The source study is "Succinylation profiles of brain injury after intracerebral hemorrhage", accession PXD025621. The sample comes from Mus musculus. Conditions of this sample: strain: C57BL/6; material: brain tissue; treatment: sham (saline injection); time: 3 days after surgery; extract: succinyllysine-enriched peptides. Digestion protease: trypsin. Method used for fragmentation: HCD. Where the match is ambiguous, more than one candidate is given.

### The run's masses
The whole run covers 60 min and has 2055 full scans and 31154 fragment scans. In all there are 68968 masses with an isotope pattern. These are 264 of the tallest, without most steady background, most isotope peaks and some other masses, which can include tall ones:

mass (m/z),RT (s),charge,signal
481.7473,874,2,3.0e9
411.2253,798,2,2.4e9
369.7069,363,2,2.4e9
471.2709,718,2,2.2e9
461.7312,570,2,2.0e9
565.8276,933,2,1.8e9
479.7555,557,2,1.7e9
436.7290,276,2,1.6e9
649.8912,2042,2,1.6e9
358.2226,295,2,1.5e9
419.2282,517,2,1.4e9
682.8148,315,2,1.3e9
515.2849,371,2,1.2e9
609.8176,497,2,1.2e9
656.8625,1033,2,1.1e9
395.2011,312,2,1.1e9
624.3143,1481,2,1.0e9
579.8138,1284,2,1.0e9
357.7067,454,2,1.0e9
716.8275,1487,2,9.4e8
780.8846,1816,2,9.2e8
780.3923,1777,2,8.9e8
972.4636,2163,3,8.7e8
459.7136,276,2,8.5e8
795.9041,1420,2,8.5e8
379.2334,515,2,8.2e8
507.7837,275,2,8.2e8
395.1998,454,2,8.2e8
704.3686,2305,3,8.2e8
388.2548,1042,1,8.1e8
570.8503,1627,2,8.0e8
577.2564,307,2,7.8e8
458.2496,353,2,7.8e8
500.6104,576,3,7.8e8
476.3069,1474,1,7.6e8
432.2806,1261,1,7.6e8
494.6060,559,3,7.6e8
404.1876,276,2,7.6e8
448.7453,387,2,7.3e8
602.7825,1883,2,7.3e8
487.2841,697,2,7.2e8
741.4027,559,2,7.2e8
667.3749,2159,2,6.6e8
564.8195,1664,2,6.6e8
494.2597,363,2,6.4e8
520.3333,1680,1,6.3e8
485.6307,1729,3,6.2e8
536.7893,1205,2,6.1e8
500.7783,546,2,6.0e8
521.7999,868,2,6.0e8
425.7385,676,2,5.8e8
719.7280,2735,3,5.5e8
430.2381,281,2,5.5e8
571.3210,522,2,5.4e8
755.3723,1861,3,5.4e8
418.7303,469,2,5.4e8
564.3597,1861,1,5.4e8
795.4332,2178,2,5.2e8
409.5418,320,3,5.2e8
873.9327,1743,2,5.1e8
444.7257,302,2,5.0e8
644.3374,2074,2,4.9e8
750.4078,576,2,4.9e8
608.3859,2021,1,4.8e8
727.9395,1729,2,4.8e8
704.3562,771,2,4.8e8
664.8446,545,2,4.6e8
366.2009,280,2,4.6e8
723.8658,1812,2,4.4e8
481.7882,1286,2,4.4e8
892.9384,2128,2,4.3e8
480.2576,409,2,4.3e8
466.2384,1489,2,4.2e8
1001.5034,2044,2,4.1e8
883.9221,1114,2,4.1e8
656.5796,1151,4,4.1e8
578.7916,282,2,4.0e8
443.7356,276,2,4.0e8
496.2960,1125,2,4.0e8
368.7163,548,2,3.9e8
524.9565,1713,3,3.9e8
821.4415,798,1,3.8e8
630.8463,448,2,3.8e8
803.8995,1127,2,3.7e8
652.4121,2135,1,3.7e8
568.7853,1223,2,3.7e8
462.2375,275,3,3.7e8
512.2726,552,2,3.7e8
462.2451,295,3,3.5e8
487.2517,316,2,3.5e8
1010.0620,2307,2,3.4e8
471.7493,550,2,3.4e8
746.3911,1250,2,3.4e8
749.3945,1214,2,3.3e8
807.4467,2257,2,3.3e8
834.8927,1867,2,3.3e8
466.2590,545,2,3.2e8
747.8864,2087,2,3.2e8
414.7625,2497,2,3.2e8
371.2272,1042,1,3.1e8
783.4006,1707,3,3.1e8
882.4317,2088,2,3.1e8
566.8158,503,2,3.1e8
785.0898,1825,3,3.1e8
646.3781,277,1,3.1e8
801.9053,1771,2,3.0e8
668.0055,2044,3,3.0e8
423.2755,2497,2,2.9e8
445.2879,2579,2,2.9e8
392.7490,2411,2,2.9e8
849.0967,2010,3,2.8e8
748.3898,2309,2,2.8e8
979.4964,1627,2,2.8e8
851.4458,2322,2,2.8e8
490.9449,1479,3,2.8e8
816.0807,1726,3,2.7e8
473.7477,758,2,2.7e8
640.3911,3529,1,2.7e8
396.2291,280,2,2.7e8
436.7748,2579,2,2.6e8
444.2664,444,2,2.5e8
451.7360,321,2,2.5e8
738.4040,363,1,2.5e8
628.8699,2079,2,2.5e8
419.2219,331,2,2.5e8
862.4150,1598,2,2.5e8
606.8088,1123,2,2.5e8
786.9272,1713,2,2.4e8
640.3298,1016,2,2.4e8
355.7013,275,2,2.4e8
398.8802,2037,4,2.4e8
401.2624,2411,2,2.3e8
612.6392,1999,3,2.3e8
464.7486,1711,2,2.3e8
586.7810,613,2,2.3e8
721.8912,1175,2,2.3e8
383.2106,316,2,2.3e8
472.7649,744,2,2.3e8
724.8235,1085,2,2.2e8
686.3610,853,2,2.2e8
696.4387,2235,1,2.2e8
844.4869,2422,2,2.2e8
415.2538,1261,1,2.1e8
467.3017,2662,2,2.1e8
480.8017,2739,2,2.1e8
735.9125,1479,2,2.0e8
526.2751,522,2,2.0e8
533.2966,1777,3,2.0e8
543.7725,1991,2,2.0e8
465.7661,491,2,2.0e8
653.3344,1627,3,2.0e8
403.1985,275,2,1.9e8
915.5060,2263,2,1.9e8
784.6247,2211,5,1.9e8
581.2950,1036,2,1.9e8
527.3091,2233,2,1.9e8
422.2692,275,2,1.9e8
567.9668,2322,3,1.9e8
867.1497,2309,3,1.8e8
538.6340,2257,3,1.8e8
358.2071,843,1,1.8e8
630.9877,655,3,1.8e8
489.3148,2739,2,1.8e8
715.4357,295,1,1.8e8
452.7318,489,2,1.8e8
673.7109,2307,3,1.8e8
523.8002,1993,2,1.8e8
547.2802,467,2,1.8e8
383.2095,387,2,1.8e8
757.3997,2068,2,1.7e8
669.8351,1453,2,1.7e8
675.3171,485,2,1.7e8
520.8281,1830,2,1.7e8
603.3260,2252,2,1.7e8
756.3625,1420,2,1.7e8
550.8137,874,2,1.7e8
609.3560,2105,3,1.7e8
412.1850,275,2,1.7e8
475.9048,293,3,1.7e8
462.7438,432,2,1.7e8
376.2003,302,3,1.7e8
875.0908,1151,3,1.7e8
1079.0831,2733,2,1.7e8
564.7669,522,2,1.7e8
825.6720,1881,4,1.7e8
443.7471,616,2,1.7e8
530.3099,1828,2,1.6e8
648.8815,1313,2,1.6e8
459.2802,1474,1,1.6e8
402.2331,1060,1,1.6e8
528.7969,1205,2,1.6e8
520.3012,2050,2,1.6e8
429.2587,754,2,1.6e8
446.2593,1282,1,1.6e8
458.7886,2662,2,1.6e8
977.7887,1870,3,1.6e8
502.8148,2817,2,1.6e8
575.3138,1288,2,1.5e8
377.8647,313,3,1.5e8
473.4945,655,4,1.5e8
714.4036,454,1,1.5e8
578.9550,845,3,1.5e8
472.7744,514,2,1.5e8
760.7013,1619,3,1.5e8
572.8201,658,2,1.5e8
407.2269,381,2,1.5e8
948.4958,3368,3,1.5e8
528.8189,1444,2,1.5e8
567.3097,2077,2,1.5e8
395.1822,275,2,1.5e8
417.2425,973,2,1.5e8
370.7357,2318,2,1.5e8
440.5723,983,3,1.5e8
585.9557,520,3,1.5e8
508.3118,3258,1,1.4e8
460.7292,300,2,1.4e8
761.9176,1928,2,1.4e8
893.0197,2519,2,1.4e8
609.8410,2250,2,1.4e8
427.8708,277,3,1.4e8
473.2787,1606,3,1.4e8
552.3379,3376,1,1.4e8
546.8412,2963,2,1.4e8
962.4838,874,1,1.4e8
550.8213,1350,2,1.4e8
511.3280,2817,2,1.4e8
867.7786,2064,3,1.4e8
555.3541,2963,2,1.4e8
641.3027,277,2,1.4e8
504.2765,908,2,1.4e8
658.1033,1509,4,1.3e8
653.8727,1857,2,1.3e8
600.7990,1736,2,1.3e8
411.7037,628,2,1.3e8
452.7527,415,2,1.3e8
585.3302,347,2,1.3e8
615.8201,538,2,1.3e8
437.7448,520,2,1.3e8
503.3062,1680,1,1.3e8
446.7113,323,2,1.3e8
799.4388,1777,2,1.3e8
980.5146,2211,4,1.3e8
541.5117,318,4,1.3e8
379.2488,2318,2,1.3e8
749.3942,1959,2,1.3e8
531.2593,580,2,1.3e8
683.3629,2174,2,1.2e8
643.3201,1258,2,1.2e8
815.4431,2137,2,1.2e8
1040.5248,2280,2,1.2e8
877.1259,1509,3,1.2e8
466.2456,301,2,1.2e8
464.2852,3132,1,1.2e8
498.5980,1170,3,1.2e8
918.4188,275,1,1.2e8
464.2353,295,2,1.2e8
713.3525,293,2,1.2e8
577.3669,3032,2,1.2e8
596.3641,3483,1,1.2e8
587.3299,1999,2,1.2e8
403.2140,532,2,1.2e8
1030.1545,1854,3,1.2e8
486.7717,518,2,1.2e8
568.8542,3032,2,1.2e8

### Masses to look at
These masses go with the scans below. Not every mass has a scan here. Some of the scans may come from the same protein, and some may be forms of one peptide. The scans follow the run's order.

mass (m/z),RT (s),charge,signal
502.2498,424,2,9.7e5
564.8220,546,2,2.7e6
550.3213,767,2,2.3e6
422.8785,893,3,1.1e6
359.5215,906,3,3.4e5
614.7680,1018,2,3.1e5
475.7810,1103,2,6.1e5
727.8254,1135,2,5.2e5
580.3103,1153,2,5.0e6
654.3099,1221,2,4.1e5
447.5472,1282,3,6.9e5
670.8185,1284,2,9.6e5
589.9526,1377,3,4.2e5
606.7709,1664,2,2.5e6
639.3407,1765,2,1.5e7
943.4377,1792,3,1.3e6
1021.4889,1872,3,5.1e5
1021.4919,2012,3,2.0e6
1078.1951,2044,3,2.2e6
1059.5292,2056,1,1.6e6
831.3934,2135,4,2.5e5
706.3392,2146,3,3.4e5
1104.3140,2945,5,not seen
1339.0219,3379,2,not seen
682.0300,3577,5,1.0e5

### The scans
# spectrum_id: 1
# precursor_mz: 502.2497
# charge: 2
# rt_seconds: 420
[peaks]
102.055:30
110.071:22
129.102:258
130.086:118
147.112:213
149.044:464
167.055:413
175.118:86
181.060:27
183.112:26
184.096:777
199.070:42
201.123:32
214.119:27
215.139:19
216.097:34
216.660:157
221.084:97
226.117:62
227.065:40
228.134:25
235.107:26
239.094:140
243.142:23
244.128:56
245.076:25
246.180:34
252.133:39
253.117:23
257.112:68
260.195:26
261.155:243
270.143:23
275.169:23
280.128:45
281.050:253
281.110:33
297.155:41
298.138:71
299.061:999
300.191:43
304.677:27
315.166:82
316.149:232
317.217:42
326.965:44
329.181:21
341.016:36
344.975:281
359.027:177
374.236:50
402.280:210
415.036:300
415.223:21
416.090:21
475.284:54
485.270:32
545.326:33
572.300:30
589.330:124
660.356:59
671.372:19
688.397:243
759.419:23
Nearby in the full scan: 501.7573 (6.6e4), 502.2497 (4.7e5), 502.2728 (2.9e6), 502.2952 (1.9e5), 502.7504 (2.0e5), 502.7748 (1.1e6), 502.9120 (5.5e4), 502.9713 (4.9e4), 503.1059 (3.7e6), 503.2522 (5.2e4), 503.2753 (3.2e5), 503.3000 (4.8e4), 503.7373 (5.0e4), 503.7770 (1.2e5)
Marked peaks: 147.11 -> y1, 246.18 -> y2, 317.22 -> y3, 545.33 -> y4, 660.36 -> y5, 759.42 -> y6, 245.08 -> b2, 129.10 -> y1-H2O, 130.09 -> y1-NH3, 300.19 -> y3-NH3, 227.07 -> b2-H2O, 102.06 -> a1, 316.15 -> a3
Hits:
#1 EDVDK(+100.02)AVK (prob. 0.90)

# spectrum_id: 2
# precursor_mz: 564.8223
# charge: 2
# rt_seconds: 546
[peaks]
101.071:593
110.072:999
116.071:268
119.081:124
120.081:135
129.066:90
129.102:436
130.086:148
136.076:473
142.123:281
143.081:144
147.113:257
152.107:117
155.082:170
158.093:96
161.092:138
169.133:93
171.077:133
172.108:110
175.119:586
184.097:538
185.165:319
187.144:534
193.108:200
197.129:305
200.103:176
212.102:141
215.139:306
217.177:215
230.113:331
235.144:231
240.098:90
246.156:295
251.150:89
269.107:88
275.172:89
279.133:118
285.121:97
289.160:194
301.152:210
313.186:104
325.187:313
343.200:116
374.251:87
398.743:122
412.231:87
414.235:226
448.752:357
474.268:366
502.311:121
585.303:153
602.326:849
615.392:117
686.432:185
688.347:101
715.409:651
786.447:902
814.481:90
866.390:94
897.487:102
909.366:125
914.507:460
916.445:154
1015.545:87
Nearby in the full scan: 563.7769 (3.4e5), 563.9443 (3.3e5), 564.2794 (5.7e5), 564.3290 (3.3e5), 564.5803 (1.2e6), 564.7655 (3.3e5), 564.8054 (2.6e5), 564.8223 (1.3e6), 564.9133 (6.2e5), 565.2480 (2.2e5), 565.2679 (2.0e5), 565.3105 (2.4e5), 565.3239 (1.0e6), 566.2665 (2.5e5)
Marked peaks: 175.12 -> y1, 246.16 -> y2, 474.27 -> y3, 602.33 -> y4, 715.41 -> y5, 786.45 -> y6, 914.51 -> y7, 1015.55 -> y8, 215.14 -> b2, 343.20 -> b3, 414.24 -> b4, 158.09 -> y1-NH3, 585.30 -> y4-NH3, 897.49 -> y7-NH3, 197.13 -> b2-H2O, 325.19 -> b3-H2O, 187.14 -> a2, 301.15 -> TQA internal, 313.19 -> QAI internal, 101.07 -> imm. Q
Hits:
#1 LTQAIQK(+100.02)AR (prob. 0.99)

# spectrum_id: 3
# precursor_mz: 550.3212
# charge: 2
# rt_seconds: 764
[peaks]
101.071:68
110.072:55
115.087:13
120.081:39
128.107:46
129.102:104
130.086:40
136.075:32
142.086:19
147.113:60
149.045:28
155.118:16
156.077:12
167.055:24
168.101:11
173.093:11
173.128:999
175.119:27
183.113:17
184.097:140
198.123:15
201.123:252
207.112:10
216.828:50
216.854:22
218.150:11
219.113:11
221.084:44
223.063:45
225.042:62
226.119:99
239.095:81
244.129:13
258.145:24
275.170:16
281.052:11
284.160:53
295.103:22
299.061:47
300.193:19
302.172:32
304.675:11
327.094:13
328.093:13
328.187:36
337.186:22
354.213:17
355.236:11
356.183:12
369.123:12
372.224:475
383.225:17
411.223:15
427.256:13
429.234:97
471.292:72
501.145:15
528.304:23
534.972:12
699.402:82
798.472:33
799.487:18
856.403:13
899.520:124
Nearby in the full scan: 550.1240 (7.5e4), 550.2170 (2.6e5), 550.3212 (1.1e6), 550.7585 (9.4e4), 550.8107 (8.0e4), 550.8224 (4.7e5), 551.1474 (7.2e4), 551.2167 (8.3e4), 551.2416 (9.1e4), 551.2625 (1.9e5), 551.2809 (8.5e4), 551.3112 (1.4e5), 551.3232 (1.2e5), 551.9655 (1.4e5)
Marked peaks: 147.11 -> y1, 275.17 -> y2, 372.22 -> y3, 471.29 -> y4, 699.40 -> y5, 798.47 -> y6, 899.52 -> y7, 201.12 -> b2, 302.17 -> b3, 129.10 -> y1-H2O, 130.09 -> y1-NH3, 258.15 -> y2-NH3, 354.21 -> y3-H2O, 183.11 -> b2-H2O, 284.16 -> b3-H2O, 383.23 -> b4-H2O, 173.13 -> a2, 198.12 -> PQ-CO internal, 226.12 -> PQ internal, 300.19 -> VTV internal, 328.19 -> VK(+100.02) internal, 411.22 -> TVK(+100.02)-H2O internal, 427.26 -> VK(+100.02)V internal, 429.23 -> TVK(+100.02) internal, 528.30 -> VTVK(+100.02) internal, 101.07 -> imm. Q
Hits:
#1 TVTVK(+100.02)VPQK (prob. 0.99)

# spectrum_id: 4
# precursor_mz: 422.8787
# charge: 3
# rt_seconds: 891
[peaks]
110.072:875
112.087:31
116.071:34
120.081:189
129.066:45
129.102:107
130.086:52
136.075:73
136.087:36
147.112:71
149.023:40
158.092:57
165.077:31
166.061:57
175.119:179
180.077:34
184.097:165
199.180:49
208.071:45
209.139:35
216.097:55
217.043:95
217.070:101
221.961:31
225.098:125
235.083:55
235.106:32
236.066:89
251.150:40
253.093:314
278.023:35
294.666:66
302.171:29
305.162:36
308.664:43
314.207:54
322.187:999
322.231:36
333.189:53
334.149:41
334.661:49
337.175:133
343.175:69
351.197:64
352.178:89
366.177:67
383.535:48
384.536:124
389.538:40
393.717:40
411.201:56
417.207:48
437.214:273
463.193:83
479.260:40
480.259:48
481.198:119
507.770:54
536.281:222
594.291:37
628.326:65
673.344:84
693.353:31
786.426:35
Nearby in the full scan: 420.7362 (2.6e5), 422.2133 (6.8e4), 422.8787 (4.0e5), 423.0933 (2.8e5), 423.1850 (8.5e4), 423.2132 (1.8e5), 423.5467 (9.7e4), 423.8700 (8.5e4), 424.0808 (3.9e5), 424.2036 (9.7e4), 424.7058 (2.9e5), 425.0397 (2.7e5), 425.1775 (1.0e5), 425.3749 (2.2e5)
Marked peaks: 175.12 -> y1, 322.19 -> y2, 437.21 -> y3, 536.28 -> y4, 673.34 -> y5, 337.18 -> y5++, 786.43 -> y6, 393.72 -> y6++, 507.77 -> y7++, 384.54 -> y8+++, 253.09 -> b2, 594.29 -> b4, 366.18 -> b5++, 158.09 -> y1-NH3, 305.16 -> y2-NH3, 235.08 -> b2-H2O, 463.19 -> b3-H2O, 225.10 -> a2, 417.21 -> p-NH3+++, 251.15 -> LH internal, 479.26 -> HK(+100.02)L internal, 110.07 -> imm. H, 112.09 -> imm. R-NH3, 120.08 -> imm. F
Hits:
#1 DHK(+100.02)LHVDFR (prob. 0.99)

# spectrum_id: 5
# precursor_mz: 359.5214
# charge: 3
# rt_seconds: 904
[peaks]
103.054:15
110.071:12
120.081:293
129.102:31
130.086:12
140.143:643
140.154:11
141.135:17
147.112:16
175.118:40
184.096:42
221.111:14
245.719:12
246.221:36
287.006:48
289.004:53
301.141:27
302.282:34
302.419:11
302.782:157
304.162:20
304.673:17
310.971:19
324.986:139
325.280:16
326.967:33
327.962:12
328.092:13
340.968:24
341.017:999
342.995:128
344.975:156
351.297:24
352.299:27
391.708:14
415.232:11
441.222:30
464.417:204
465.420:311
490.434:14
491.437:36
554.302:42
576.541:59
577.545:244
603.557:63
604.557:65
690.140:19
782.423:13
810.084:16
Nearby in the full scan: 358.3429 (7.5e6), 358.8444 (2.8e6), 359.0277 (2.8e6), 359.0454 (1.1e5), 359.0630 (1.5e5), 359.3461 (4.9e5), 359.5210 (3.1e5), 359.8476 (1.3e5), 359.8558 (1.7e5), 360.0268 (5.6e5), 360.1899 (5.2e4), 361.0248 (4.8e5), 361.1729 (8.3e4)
Marked peaks: 175.12 -> y1, 304.16 -> y2, 441.22 -> y3, 221.11 -> y3++, 554.30 -> y4, 782.42 -> y5, 391.71 -> y5++, 110.07 -> imm. H, 120.08 -> imm. F
Hits:
#1 FFK(+100.02)LHER (prob. 0.90)

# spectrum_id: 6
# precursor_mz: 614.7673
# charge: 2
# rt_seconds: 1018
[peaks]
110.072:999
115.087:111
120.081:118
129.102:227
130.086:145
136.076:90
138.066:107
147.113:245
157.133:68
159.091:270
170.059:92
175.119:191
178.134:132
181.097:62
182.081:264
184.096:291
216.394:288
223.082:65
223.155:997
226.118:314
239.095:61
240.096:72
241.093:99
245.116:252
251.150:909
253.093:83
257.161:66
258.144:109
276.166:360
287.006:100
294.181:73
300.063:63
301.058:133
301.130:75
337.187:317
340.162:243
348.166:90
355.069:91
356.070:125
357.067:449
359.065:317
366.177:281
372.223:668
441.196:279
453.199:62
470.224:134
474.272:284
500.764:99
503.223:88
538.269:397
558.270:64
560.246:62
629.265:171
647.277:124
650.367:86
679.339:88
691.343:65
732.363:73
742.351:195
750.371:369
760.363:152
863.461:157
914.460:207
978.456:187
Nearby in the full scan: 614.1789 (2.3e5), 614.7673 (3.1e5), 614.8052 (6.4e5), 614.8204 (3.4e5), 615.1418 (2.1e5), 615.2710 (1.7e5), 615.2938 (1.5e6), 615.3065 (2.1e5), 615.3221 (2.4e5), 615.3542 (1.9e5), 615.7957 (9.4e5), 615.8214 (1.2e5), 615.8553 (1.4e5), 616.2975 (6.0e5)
Marked peaks: 175.12 -> y1, 276.17 -> y2, 538.27 -> y4, 978.46 -> y7-CH4SO, 120.08 -> imm. F, 159.09 -> imm. W
Hits:
#1 WK(+100.02)M(+15.99)EFDTR (prob. 0.90)

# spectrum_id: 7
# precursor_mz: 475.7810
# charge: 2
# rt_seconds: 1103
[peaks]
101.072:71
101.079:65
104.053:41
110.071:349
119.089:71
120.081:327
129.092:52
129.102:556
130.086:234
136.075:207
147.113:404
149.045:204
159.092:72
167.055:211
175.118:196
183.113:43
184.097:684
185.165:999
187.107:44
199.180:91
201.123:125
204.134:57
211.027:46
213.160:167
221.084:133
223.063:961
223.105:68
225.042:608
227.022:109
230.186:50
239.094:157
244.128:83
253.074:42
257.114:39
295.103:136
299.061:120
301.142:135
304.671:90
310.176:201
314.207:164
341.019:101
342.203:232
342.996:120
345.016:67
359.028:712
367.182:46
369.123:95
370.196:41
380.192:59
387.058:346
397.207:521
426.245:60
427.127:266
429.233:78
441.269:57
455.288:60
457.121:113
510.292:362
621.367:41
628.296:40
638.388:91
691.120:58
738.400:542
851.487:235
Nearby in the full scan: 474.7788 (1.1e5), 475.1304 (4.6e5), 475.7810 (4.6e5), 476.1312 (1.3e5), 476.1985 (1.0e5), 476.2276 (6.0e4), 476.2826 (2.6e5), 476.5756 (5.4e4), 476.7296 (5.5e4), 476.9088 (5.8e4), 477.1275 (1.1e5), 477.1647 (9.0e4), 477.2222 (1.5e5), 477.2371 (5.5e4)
Marked peaks: 147.11 -> y1, 310.18 -> y2, 397.21 -> y3, 510.29 -> y4, 738.40 -> y5, 851.49 -> y6, 426.25 -> y6++, 213.16 -> b2, 441.27 -> b3, 129.10 -> y1-H2O, 130.09 -> y1-NH3, 185.17 -> a2, 429.23 -> K(+100.02)IS internal, 455.29 -> LK(+100.02)I internal, 136.08 -> imm. Y
Hits:
#1 VLK(+100.02)ISYK (prob. 0.99)

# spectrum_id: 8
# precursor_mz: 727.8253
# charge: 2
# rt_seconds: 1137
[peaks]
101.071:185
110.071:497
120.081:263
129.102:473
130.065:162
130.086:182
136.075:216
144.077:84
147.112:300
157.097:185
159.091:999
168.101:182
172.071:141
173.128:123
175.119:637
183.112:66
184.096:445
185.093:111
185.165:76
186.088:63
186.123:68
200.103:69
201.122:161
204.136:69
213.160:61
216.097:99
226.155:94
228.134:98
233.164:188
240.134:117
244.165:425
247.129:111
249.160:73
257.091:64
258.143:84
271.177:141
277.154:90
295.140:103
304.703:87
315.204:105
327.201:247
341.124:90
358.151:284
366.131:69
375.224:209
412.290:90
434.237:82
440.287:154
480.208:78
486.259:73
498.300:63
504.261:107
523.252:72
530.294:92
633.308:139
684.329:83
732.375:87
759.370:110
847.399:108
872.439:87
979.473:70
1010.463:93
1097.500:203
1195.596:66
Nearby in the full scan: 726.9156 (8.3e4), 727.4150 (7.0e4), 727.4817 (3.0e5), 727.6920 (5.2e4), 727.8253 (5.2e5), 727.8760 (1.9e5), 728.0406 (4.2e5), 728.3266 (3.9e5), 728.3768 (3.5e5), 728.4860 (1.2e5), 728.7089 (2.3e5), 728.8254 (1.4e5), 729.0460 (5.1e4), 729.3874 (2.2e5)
Marked peaks: 147.11 -> y1, 375.22 -> y2, 504.26 -> y3, 633.31 -> y4, 732.38 -> y5, 847.40 -> y6, 1010.46 -> y7, 1097.50 -> y8, 172.07 -> b2, 358.15 -> b3, 129.10 -> y1-H2O, 130.09 -> y1-NH3, 486.26 -> y3-H2O, 341.12 -> b3-NH3, 144.08 -> a2, 366.13 -> SYD internal, 136.08 -> imm. Y, 159.09 -> imm. W
Hits:
#1 NGWSYDVEEK(+100.02)K (prob. 0.99)

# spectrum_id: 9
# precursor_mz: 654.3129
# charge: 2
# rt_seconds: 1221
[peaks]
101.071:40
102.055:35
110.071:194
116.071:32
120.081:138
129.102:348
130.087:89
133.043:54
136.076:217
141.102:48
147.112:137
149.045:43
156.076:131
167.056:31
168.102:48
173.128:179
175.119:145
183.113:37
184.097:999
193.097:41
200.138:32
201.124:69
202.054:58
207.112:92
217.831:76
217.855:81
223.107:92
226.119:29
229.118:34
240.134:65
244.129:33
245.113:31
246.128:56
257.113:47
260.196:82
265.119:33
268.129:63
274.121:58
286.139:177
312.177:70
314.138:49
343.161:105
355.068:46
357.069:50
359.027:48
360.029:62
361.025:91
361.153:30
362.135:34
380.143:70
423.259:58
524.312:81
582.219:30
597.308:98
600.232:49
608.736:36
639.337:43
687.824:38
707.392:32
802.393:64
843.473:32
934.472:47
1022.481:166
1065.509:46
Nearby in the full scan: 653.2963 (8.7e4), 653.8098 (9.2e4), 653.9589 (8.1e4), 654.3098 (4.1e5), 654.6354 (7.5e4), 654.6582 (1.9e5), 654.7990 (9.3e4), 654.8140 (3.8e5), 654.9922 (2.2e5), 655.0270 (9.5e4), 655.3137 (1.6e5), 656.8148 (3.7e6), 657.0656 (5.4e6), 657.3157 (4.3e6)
Marked peaks: 147.11 -> y1, 260.20 -> y2, 423.26 -> y3, 524.31 -> y4, 639.34 -> y5, 802.39 -> y6, 1022.48 -> y8, 286.14 -> b2, 343.16 -> b3, 129.10 -> y1-H2O, 130.09 -> y1-NH3, 268.13 -> b2-H2O, 362.14 -> YDT-H2O internal, 380.14 -> YDT internal, 136.08 -> imm. Y
Hits:
#1 GK(+100.02)GYYDTYLK (prob. 0.99)

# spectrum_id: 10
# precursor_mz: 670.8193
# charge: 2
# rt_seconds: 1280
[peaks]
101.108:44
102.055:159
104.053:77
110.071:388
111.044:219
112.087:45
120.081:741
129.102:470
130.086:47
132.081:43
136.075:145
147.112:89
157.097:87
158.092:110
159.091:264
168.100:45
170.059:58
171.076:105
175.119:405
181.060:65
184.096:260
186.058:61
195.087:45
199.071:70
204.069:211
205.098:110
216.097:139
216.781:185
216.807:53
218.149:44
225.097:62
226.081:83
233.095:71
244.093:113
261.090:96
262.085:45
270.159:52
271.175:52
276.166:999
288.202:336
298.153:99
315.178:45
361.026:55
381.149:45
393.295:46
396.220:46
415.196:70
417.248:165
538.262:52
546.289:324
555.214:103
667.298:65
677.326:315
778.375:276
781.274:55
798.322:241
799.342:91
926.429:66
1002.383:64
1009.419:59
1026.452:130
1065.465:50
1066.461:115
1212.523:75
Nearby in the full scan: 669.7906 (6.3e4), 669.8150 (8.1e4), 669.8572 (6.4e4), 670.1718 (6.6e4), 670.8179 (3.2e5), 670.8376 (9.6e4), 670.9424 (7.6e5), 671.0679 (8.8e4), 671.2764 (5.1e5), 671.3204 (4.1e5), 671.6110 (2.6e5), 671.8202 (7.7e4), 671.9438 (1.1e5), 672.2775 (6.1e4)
Against scan 6, this peptide measures about 112.10 Da heavier. Shared peaks include scan 6's y1, y2 and y4.
Marked peaks: 175.12 -> y1, 276.17 -> y2, 538.26 -> y4, 667.30 -> y5, 1026.45 -> y7, 1212.52 -> y8, 315.18 -> b2, 1065.47 -> b7, 158.09 -> y1-NH3, 1009.42 -> y7-NH3, 298.15 -> b2-NH3, 101.11 -> a1, 102.06 -> imm. E, 104.05 -> imm. M, 112.09 -> imm. R-NH3, 120.08 -> imm. F, 159.09 -> imm. W
Hits:
#1 KWK(+100.02)MEFDTR (prob. 0.99)

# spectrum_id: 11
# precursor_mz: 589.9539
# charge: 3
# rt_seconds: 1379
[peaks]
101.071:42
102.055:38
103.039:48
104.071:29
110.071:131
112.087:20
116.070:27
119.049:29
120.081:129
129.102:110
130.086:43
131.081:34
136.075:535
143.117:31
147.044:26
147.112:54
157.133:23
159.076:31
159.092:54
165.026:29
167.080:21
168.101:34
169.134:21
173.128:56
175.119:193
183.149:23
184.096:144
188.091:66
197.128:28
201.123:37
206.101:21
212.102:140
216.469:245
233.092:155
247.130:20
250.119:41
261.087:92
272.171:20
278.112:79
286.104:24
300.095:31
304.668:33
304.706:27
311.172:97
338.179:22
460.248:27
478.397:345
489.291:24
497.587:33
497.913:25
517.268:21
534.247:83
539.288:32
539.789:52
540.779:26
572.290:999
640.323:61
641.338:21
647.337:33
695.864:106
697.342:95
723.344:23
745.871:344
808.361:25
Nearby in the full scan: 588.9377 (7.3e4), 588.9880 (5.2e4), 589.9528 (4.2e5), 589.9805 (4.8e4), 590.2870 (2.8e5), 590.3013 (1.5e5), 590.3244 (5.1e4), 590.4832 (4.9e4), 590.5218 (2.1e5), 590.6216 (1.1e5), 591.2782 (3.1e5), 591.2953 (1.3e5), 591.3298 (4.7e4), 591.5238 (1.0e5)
Marked peaks: no ion series assigned
Hits: unknown

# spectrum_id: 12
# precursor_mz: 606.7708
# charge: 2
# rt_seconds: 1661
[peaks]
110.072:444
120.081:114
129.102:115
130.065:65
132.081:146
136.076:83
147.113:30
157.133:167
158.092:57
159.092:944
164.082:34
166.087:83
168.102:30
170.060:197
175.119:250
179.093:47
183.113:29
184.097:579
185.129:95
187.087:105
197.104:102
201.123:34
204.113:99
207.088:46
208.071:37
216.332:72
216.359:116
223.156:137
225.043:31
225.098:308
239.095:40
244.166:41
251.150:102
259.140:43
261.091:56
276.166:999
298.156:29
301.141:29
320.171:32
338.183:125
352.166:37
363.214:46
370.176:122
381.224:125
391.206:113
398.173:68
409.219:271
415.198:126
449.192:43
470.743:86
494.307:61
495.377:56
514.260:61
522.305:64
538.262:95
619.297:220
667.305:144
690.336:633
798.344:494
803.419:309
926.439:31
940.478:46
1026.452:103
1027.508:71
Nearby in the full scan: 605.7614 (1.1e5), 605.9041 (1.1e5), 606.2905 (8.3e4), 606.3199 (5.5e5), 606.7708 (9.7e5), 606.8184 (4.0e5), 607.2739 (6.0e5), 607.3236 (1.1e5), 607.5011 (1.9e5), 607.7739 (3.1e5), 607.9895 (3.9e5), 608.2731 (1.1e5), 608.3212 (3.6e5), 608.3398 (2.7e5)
Compared with scan 6, this peptide measures about 15.99 Da lighter. Recurring here: that scan's y1, y2 and y4.
Marked peaks: 175.12 -> y1, 276.17 -> y2, 538.26 -> y4, 667.31 -> y5, 798.34 -> y6, 1026.45 -> y7, 415.20 -> b2, 158.09 -> y1-NH3, 259.14 -> y2-NH3, 398.17 -> b2-NH3, 120.08 -> imm. F, 159.09 -> imm. W
Hits:
#1 WK(+100.02)MEFDTR (prob. 0.99)

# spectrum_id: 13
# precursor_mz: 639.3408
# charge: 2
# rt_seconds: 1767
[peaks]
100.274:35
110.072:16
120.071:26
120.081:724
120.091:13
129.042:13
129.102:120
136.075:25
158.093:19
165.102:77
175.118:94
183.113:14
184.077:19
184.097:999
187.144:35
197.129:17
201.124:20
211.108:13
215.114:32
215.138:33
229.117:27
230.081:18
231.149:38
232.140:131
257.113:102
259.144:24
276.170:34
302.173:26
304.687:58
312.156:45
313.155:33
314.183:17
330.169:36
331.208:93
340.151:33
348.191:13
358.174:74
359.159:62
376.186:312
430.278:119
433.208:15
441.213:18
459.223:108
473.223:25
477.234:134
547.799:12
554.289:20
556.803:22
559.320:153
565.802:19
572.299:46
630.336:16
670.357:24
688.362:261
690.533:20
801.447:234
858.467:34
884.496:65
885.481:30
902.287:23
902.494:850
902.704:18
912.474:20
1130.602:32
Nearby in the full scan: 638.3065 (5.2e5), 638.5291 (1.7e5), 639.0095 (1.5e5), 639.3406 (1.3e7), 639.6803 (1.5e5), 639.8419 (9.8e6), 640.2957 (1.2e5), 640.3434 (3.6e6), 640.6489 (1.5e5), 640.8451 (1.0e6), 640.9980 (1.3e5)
Marked peaks: 175.12 -> y1, 232.14 -> y2, 331.21 -> y3, 430.28 -> y4, 559.32 -> y5, 688.36 -> y6, 801.45 -> y7, 902.49 -> y8, 1130.60 -> y9, 565.80 -> y9++, 376.19 -> b2, 477.23 -> b3, 158.09 -> y1-NH3, 215.11 -> y2-NH3, 314.18 -> y3-NH3, 670.36 -> y6-H2O, 556.80 -> y9-H2O++, 358.17 -> b2-H2O, 359.16 -> b2-NH3, 459.22 -> b3-H2O, 348.19 -> a2, 630.34 -> p-H2O++, 187.14 -> TI-CO internal, 197.13 -> TI-H2O internal, 201.12 -> EV-CO internal, 211.11 -> EV-H2O internal, 215.14 -> TI internal, 229.12 -> EV internal, 302.17 -> K(+100.02)T-CO internal, 312.16 -> K(+100.02)T-H2O internal, 330.17 -> K(+100.02)T internal, 473.22 -> TIEE internal, 120.08 -> imm. F
Hits:
#1 FK(+100.02)TIEEVVGR (prob. 0.99)

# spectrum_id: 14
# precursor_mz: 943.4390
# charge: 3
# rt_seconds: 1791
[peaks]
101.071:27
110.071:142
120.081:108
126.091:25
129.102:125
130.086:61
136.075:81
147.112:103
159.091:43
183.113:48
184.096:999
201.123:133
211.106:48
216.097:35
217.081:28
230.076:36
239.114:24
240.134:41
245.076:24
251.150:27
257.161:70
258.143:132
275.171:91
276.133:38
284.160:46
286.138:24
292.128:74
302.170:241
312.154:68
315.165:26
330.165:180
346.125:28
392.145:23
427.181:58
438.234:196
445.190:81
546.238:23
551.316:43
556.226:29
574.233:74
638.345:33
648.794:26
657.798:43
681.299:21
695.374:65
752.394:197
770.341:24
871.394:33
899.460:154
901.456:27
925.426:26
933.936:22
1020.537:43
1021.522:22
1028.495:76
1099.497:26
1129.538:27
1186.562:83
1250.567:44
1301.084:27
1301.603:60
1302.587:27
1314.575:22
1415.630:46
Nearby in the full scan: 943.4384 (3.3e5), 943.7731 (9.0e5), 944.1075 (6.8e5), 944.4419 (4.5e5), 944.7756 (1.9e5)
Marked peaks: no ion series assigned
Hits: unassigned

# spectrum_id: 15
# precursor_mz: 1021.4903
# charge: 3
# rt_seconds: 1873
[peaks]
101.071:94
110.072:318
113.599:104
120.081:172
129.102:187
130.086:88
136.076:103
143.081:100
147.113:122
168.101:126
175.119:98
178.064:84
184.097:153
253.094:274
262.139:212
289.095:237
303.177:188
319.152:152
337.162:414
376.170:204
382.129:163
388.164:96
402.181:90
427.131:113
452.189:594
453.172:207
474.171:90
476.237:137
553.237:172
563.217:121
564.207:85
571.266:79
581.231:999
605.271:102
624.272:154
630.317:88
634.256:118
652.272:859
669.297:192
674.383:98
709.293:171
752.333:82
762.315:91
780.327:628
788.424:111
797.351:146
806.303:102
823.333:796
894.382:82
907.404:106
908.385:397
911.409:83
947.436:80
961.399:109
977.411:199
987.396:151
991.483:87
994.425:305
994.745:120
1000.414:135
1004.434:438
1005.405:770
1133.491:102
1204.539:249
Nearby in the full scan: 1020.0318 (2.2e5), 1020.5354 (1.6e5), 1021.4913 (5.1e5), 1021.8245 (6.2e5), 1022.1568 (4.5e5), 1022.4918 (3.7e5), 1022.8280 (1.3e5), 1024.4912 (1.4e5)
Marked peaks: 147.11 -> y1, 262.14 -> y2, 476.24 -> y4, 605.27 -> y5, 947.44 -> y7, 1004.43 -> y8, 1133.49 -> y9, 1204.54 -> y10, 674.38 -> b6, 788.42 -> b7, 630.32 -> b12++, 129.10 -> y1-H2O, 130.09 -> y1-NH3, 101.07 -> imm. Q, 120.08 -> imm. F
Hits:
#1 KTFPTVNPSTGEVIC(+57.02)QVAEGNK(+100.02)EDVDK (prob. 0.90)

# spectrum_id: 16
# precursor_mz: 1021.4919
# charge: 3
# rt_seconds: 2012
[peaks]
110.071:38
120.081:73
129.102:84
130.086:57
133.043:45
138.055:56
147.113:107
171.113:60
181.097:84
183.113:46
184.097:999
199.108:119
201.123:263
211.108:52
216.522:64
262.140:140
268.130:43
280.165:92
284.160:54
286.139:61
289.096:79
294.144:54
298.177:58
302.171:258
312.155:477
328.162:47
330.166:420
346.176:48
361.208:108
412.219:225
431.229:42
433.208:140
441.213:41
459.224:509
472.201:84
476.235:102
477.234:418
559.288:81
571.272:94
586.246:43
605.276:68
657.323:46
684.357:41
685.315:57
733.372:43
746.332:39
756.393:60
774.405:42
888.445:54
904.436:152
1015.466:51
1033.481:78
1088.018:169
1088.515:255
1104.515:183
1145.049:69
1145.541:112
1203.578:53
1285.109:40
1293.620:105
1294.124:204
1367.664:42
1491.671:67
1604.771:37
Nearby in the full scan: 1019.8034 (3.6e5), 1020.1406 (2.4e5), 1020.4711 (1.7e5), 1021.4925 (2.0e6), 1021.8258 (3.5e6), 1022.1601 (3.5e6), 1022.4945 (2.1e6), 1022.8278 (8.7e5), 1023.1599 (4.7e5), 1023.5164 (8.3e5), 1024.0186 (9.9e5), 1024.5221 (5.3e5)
The same precursor as scan 15, but 2 min later. A modification may sit on another residue here, which would move the fragments between the two sites. The peaks in common include that scan's y1, y2, y4 and y5.
Marked peaks: 147.11 -> y1, 262.14 -> y2, 361.21 -> y3, 476.24 -> y4, 605.28 -> y5, 733.37 -> y6, 904.44 -> y8, 1033.48 -> y9, 1104.52 -> y10, 1203.58 -> y11, 1491.67 -> y13, 1604.77 -> y14, 1088.02 -> y20++, 1293.62 -> y24++, 330.17 -> b2, 477.23 -> b3, 774.41 -> b6, 888.45 -> b7, 1294.12 -> b23++, 129.10 -> y1-H2O, 130.09 -> y1-NH3, 1015.47 -> y9-H2O, 312.16 -> b2-H2O, 459.22 -> b3-H2O, 657.32 -> b5-H2O, 756.39 -> b6-H2O, 1285.11 -> b23-H2O++, 201.12 -> a1, 302.17 -> a2, 171.11 -> VA internal, 181.10 -> PT-H2O internal, 199.11 -> PT internal, 268.13 -> PST-H2O internal, 280.17 -> PTV-H2O internal, 286.14 -> PST internal, 289.10 -> C(+57.02)Q internal, 298.18 -> PTV internal, 328.16 -> TFP-H2O internal, 346.18 -> TFP internal, 412.22 -> PTVN internal, 472.20 -> PSTGE internal, 571.27 -> PSTGEV internal, 120.08 -> imm. F, 133.04 -> imm. C(cam), 1088.52 -> y20++ M+1
Hits:
#1 K(+100.02)TFPTVNPSTGEVIC(+57.02)QVAEGNKEDVDK (prob. 0.99)

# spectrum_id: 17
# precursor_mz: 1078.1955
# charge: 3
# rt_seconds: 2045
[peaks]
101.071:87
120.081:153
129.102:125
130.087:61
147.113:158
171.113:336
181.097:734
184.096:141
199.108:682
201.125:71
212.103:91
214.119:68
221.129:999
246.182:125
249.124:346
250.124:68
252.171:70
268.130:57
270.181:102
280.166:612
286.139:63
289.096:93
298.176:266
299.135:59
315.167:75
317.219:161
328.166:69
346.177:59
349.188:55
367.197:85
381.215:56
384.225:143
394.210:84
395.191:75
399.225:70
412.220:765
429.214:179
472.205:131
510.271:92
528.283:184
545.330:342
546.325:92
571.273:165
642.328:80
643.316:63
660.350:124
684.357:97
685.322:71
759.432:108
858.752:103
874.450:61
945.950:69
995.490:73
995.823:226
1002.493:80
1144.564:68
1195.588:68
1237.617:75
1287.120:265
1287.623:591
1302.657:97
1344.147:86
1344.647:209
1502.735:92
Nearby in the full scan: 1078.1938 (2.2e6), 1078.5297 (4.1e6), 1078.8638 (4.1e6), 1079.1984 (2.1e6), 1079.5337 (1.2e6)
Compared with scan 1, this peptide measures about 2229.08 Da heavier. Shared peaks include scan 1's y1, y2, y3, y4 and y6.
Marked peaks: 147.11 -> y1, 246.18 -> y2, 317.22 -> y3, 545.33 -> y4, 759.43 -> y6, 874.45 -> y7, 1302.66 -> y11, 1502.74 -> y13, 1144.56 -> y20++, 1344.15 -> y24++, 995.49 -> y27+++, 249.12 -> b2, 346.18 -> b3, 1002.49 -> b10, 1287.12 -> b24++, 129.10 -> y1-H2O, 130.09 -> y1-NH3, 328.17 -> b3-H2O, 429.21 -> b4-H2O, 528.28 -> b5-H2O, 642.33 -> b6-H2O, 643.32 -> b6-NH3, 221.13 -> a2, 268.13 -> PST-H2O internal, 280.17 -> PTV-H2O internal, 286.14 -> PST internal, 298.18 -> PTV internal, 299.14 -> NPS internal, 315.17 -> TVN internal, 399.23 -> K(+100.02)AV internal, 412.22 -> PTVN internal, 472.21 -> PSTGE internal, 571.27 -> PSTGEV internal, 101.07 -> imm. Q, 120.08 -> imm. F, 995.82 -> y27+++ M+1, 1287.62 -> b24++ M+1, 1344.65 -> y24++ M+1
Hits:
#1 TFPTVNPSTGEVIC(+57.02)QVAEGNKEDVDK(+100.02)AVK (prob. 0.99)

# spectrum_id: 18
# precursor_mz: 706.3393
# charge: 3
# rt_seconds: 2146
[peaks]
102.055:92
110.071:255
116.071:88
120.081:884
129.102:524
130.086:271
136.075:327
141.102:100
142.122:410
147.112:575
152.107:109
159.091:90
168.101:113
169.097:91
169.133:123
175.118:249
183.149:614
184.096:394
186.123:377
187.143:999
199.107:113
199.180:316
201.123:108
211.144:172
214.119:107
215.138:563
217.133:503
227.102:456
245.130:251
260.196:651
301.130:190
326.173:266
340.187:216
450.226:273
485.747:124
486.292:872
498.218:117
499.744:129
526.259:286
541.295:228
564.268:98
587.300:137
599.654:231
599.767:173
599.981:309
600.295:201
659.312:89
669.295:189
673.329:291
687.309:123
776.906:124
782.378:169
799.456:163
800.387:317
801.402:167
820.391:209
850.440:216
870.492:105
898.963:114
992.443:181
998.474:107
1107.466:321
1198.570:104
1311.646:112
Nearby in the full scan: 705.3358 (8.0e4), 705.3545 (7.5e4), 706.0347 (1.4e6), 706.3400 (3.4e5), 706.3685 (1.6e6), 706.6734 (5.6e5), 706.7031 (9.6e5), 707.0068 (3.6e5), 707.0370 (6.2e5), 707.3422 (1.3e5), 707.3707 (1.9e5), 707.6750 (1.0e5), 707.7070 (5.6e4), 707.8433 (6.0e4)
Marked peaks: 175.12 -> y1, 526.26 -> y4, 673.33 -> y5, 820.39 -> y6, 992.44 -> y8, 1107.47 -> y9, 659.31 -> y11++, 301.13 -> b2, 687.31 -> b5, 800.39 -> b6, 669.30 -> b5-H2O, 782.38 -> b6-H2O, 326.17 -> PID internal, 498.22 -> PIDGD internal, 110.07 -> imm. H, 120.08 -> imm. F, 136.08 -> imm. Y
Hits:
#1 YHGK(+100.02)TIPIDGDFFSYTR (prob. 0.99)

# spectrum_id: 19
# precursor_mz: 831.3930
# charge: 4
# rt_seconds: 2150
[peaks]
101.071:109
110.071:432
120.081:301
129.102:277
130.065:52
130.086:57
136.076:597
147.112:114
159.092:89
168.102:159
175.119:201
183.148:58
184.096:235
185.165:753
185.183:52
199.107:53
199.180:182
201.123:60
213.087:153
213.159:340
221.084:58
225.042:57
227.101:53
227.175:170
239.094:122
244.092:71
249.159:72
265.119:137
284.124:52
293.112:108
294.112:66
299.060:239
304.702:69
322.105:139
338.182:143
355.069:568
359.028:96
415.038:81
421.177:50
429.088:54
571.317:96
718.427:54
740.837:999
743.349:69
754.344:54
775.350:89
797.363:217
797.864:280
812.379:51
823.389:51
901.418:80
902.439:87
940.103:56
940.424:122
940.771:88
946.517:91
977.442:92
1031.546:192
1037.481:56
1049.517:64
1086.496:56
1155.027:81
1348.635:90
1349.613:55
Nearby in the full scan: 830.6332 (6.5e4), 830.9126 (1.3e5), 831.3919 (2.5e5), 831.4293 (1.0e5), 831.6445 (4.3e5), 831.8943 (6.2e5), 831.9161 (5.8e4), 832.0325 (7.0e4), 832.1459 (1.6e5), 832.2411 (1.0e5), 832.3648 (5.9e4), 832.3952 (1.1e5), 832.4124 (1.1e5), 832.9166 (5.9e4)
Marked peaks: 175.12 -> y1, 338.18 -> y2, 754.34 -> y5, 901.42 -> y6, 1348.64 -> y10, 743.35 -> y11++, 940.10 -> y23+++, 213.16 -> b2, 1155.03 -> b20++, 185.17 -> a2, 284.12 -> EGP internal, 110.07 -> imm. H, 120.08 -> imm. F, 136.08 -> imm. Y, 159.09 -> imm. W
Hits:
#1 IVYEGPELNHAFGLC(+57.02)HHGNYLFWTEYR (prob. 0.90)

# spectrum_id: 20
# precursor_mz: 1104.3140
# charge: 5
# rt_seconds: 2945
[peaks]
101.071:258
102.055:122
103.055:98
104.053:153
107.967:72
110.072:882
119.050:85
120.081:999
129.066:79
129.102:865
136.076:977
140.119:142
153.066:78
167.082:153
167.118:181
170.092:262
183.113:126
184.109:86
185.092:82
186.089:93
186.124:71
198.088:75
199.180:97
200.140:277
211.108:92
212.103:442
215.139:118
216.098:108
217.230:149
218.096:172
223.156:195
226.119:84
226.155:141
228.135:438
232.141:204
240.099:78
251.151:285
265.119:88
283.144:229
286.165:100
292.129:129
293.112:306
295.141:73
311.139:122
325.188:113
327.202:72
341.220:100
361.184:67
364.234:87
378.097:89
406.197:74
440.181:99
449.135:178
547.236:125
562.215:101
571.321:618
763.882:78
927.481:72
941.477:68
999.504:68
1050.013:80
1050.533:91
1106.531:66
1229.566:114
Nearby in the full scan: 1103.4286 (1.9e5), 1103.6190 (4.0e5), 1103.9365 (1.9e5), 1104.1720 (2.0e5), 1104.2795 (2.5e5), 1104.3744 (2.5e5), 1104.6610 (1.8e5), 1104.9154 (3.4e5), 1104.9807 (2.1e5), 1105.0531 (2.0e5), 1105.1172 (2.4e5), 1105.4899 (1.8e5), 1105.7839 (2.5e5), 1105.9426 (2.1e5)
Marked peaks: no ion series assigned
Hits: unknown

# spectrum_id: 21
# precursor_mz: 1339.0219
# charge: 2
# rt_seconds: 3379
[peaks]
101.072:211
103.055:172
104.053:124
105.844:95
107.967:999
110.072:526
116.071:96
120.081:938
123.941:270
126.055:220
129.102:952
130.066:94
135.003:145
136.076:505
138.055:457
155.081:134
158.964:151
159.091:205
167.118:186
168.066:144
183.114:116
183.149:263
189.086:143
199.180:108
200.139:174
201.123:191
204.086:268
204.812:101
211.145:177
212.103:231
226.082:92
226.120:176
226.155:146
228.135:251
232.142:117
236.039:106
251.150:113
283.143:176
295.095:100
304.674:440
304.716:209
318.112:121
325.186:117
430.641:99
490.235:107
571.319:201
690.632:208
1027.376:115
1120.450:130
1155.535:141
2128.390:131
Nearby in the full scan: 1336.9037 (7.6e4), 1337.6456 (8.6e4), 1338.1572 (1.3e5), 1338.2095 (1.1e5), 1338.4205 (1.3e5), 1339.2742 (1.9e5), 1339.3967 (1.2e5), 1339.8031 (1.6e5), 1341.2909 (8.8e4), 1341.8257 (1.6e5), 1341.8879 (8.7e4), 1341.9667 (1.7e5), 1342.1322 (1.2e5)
Marked peaks: no ion series assigned
Hits: unknown

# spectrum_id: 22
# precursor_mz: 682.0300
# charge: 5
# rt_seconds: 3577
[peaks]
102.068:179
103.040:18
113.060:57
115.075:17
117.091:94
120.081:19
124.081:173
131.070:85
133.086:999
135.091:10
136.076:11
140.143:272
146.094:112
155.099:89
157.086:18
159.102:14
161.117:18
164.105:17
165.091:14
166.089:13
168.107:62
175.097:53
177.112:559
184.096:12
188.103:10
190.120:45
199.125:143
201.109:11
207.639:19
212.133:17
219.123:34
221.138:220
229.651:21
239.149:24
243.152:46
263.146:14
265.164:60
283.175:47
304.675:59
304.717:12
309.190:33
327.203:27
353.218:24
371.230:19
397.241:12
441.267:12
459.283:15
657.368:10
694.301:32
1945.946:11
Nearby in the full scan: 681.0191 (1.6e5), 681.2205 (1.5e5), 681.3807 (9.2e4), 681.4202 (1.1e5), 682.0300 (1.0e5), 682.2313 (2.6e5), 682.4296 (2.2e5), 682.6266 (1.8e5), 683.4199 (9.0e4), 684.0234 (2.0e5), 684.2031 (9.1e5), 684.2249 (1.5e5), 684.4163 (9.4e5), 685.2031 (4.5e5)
Marked peaks: no ion series assigned
Hits: none found

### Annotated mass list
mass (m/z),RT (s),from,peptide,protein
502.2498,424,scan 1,EDVDK(+100.02)AVK,Aldh2
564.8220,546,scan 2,LTQAIQK(+100.02)AR,Mrps18b
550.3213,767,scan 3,TVTVK(+100.02)VPQK,Aldh2
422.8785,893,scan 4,DHK(+100.02)LHVDFR,Mrps18b
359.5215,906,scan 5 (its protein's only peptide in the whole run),FFK(+100.02)LHER,Coro1c (rests on one peptide)
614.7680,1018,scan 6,WK(+100.02)M(+15.99)EFDTR,Ndufs4
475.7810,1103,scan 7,VLK(+100.02)ISYK,Epb41l3 (or a close relative)
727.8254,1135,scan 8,NGWSYDVEEK(+100.02)K,Ndufs4
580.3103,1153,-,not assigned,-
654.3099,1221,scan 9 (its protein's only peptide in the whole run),GK(+100.02)GYYDTYLK,Mthfs (rests on one peptide)
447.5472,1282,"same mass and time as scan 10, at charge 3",KWK(+100.02)MEFDTR,Ndufs4
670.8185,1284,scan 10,KWK(+100.02)MEFDTR,Ndufs4
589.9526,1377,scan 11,not assigned,-
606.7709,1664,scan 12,WK(+100.02)MEFDTR,Ndufs4
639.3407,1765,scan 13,FK(+100.02)TIEEVVGR,Aldh2
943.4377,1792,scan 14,not assigned,-
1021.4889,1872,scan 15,KTFPTVNPSTGEVIC(+57.02)QVAEGNK(+100.02)EDVDK,Aldh2
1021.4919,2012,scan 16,K(+100.02)TFPTVNPSTGEVIC(+57.02)QVAEGNKEDVDK,Aldh2
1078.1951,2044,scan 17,TFPTVNPSTGEVIC(+57.02)QVAEGNKEDVDK(+100.02)AVK,Aldh2
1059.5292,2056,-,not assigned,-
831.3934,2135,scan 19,IVYEGPELNHAFGLC(+57.02)HHGNYLFWTEYR,Lrp1
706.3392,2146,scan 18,YHGK(+100.02)TIPIDGDFFSYTR,Aldh2
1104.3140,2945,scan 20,not assigned,-
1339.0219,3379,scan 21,not assigned,-
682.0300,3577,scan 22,not assigned,-

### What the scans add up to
- Scans 1, 3, 13, 15, 16, 17 and 18: 6 peptides of Aldehyde dehydrogenase, mitochondrial (Aldh2, P47738). These scans cover residues 54-83, 158-174, 429-438 and 509-517 of its 519 residues.
- Scans 2 and 4: 2 peptides of Small ribosomal subunit protein mS40 (Mrps18b, Q99N84). These scans cover residues 108-116 and 148-156 of its 254 residues.
- Scans 6, 8, 10 and 12: 3 peptides of NADH dehydrogenase [ubiquinone] iron-sulfur protein 4, mitochondrial (Ndufs4, Q9CXZ1). These scans cover residues 96-104 and 141-151 of its 175 residues.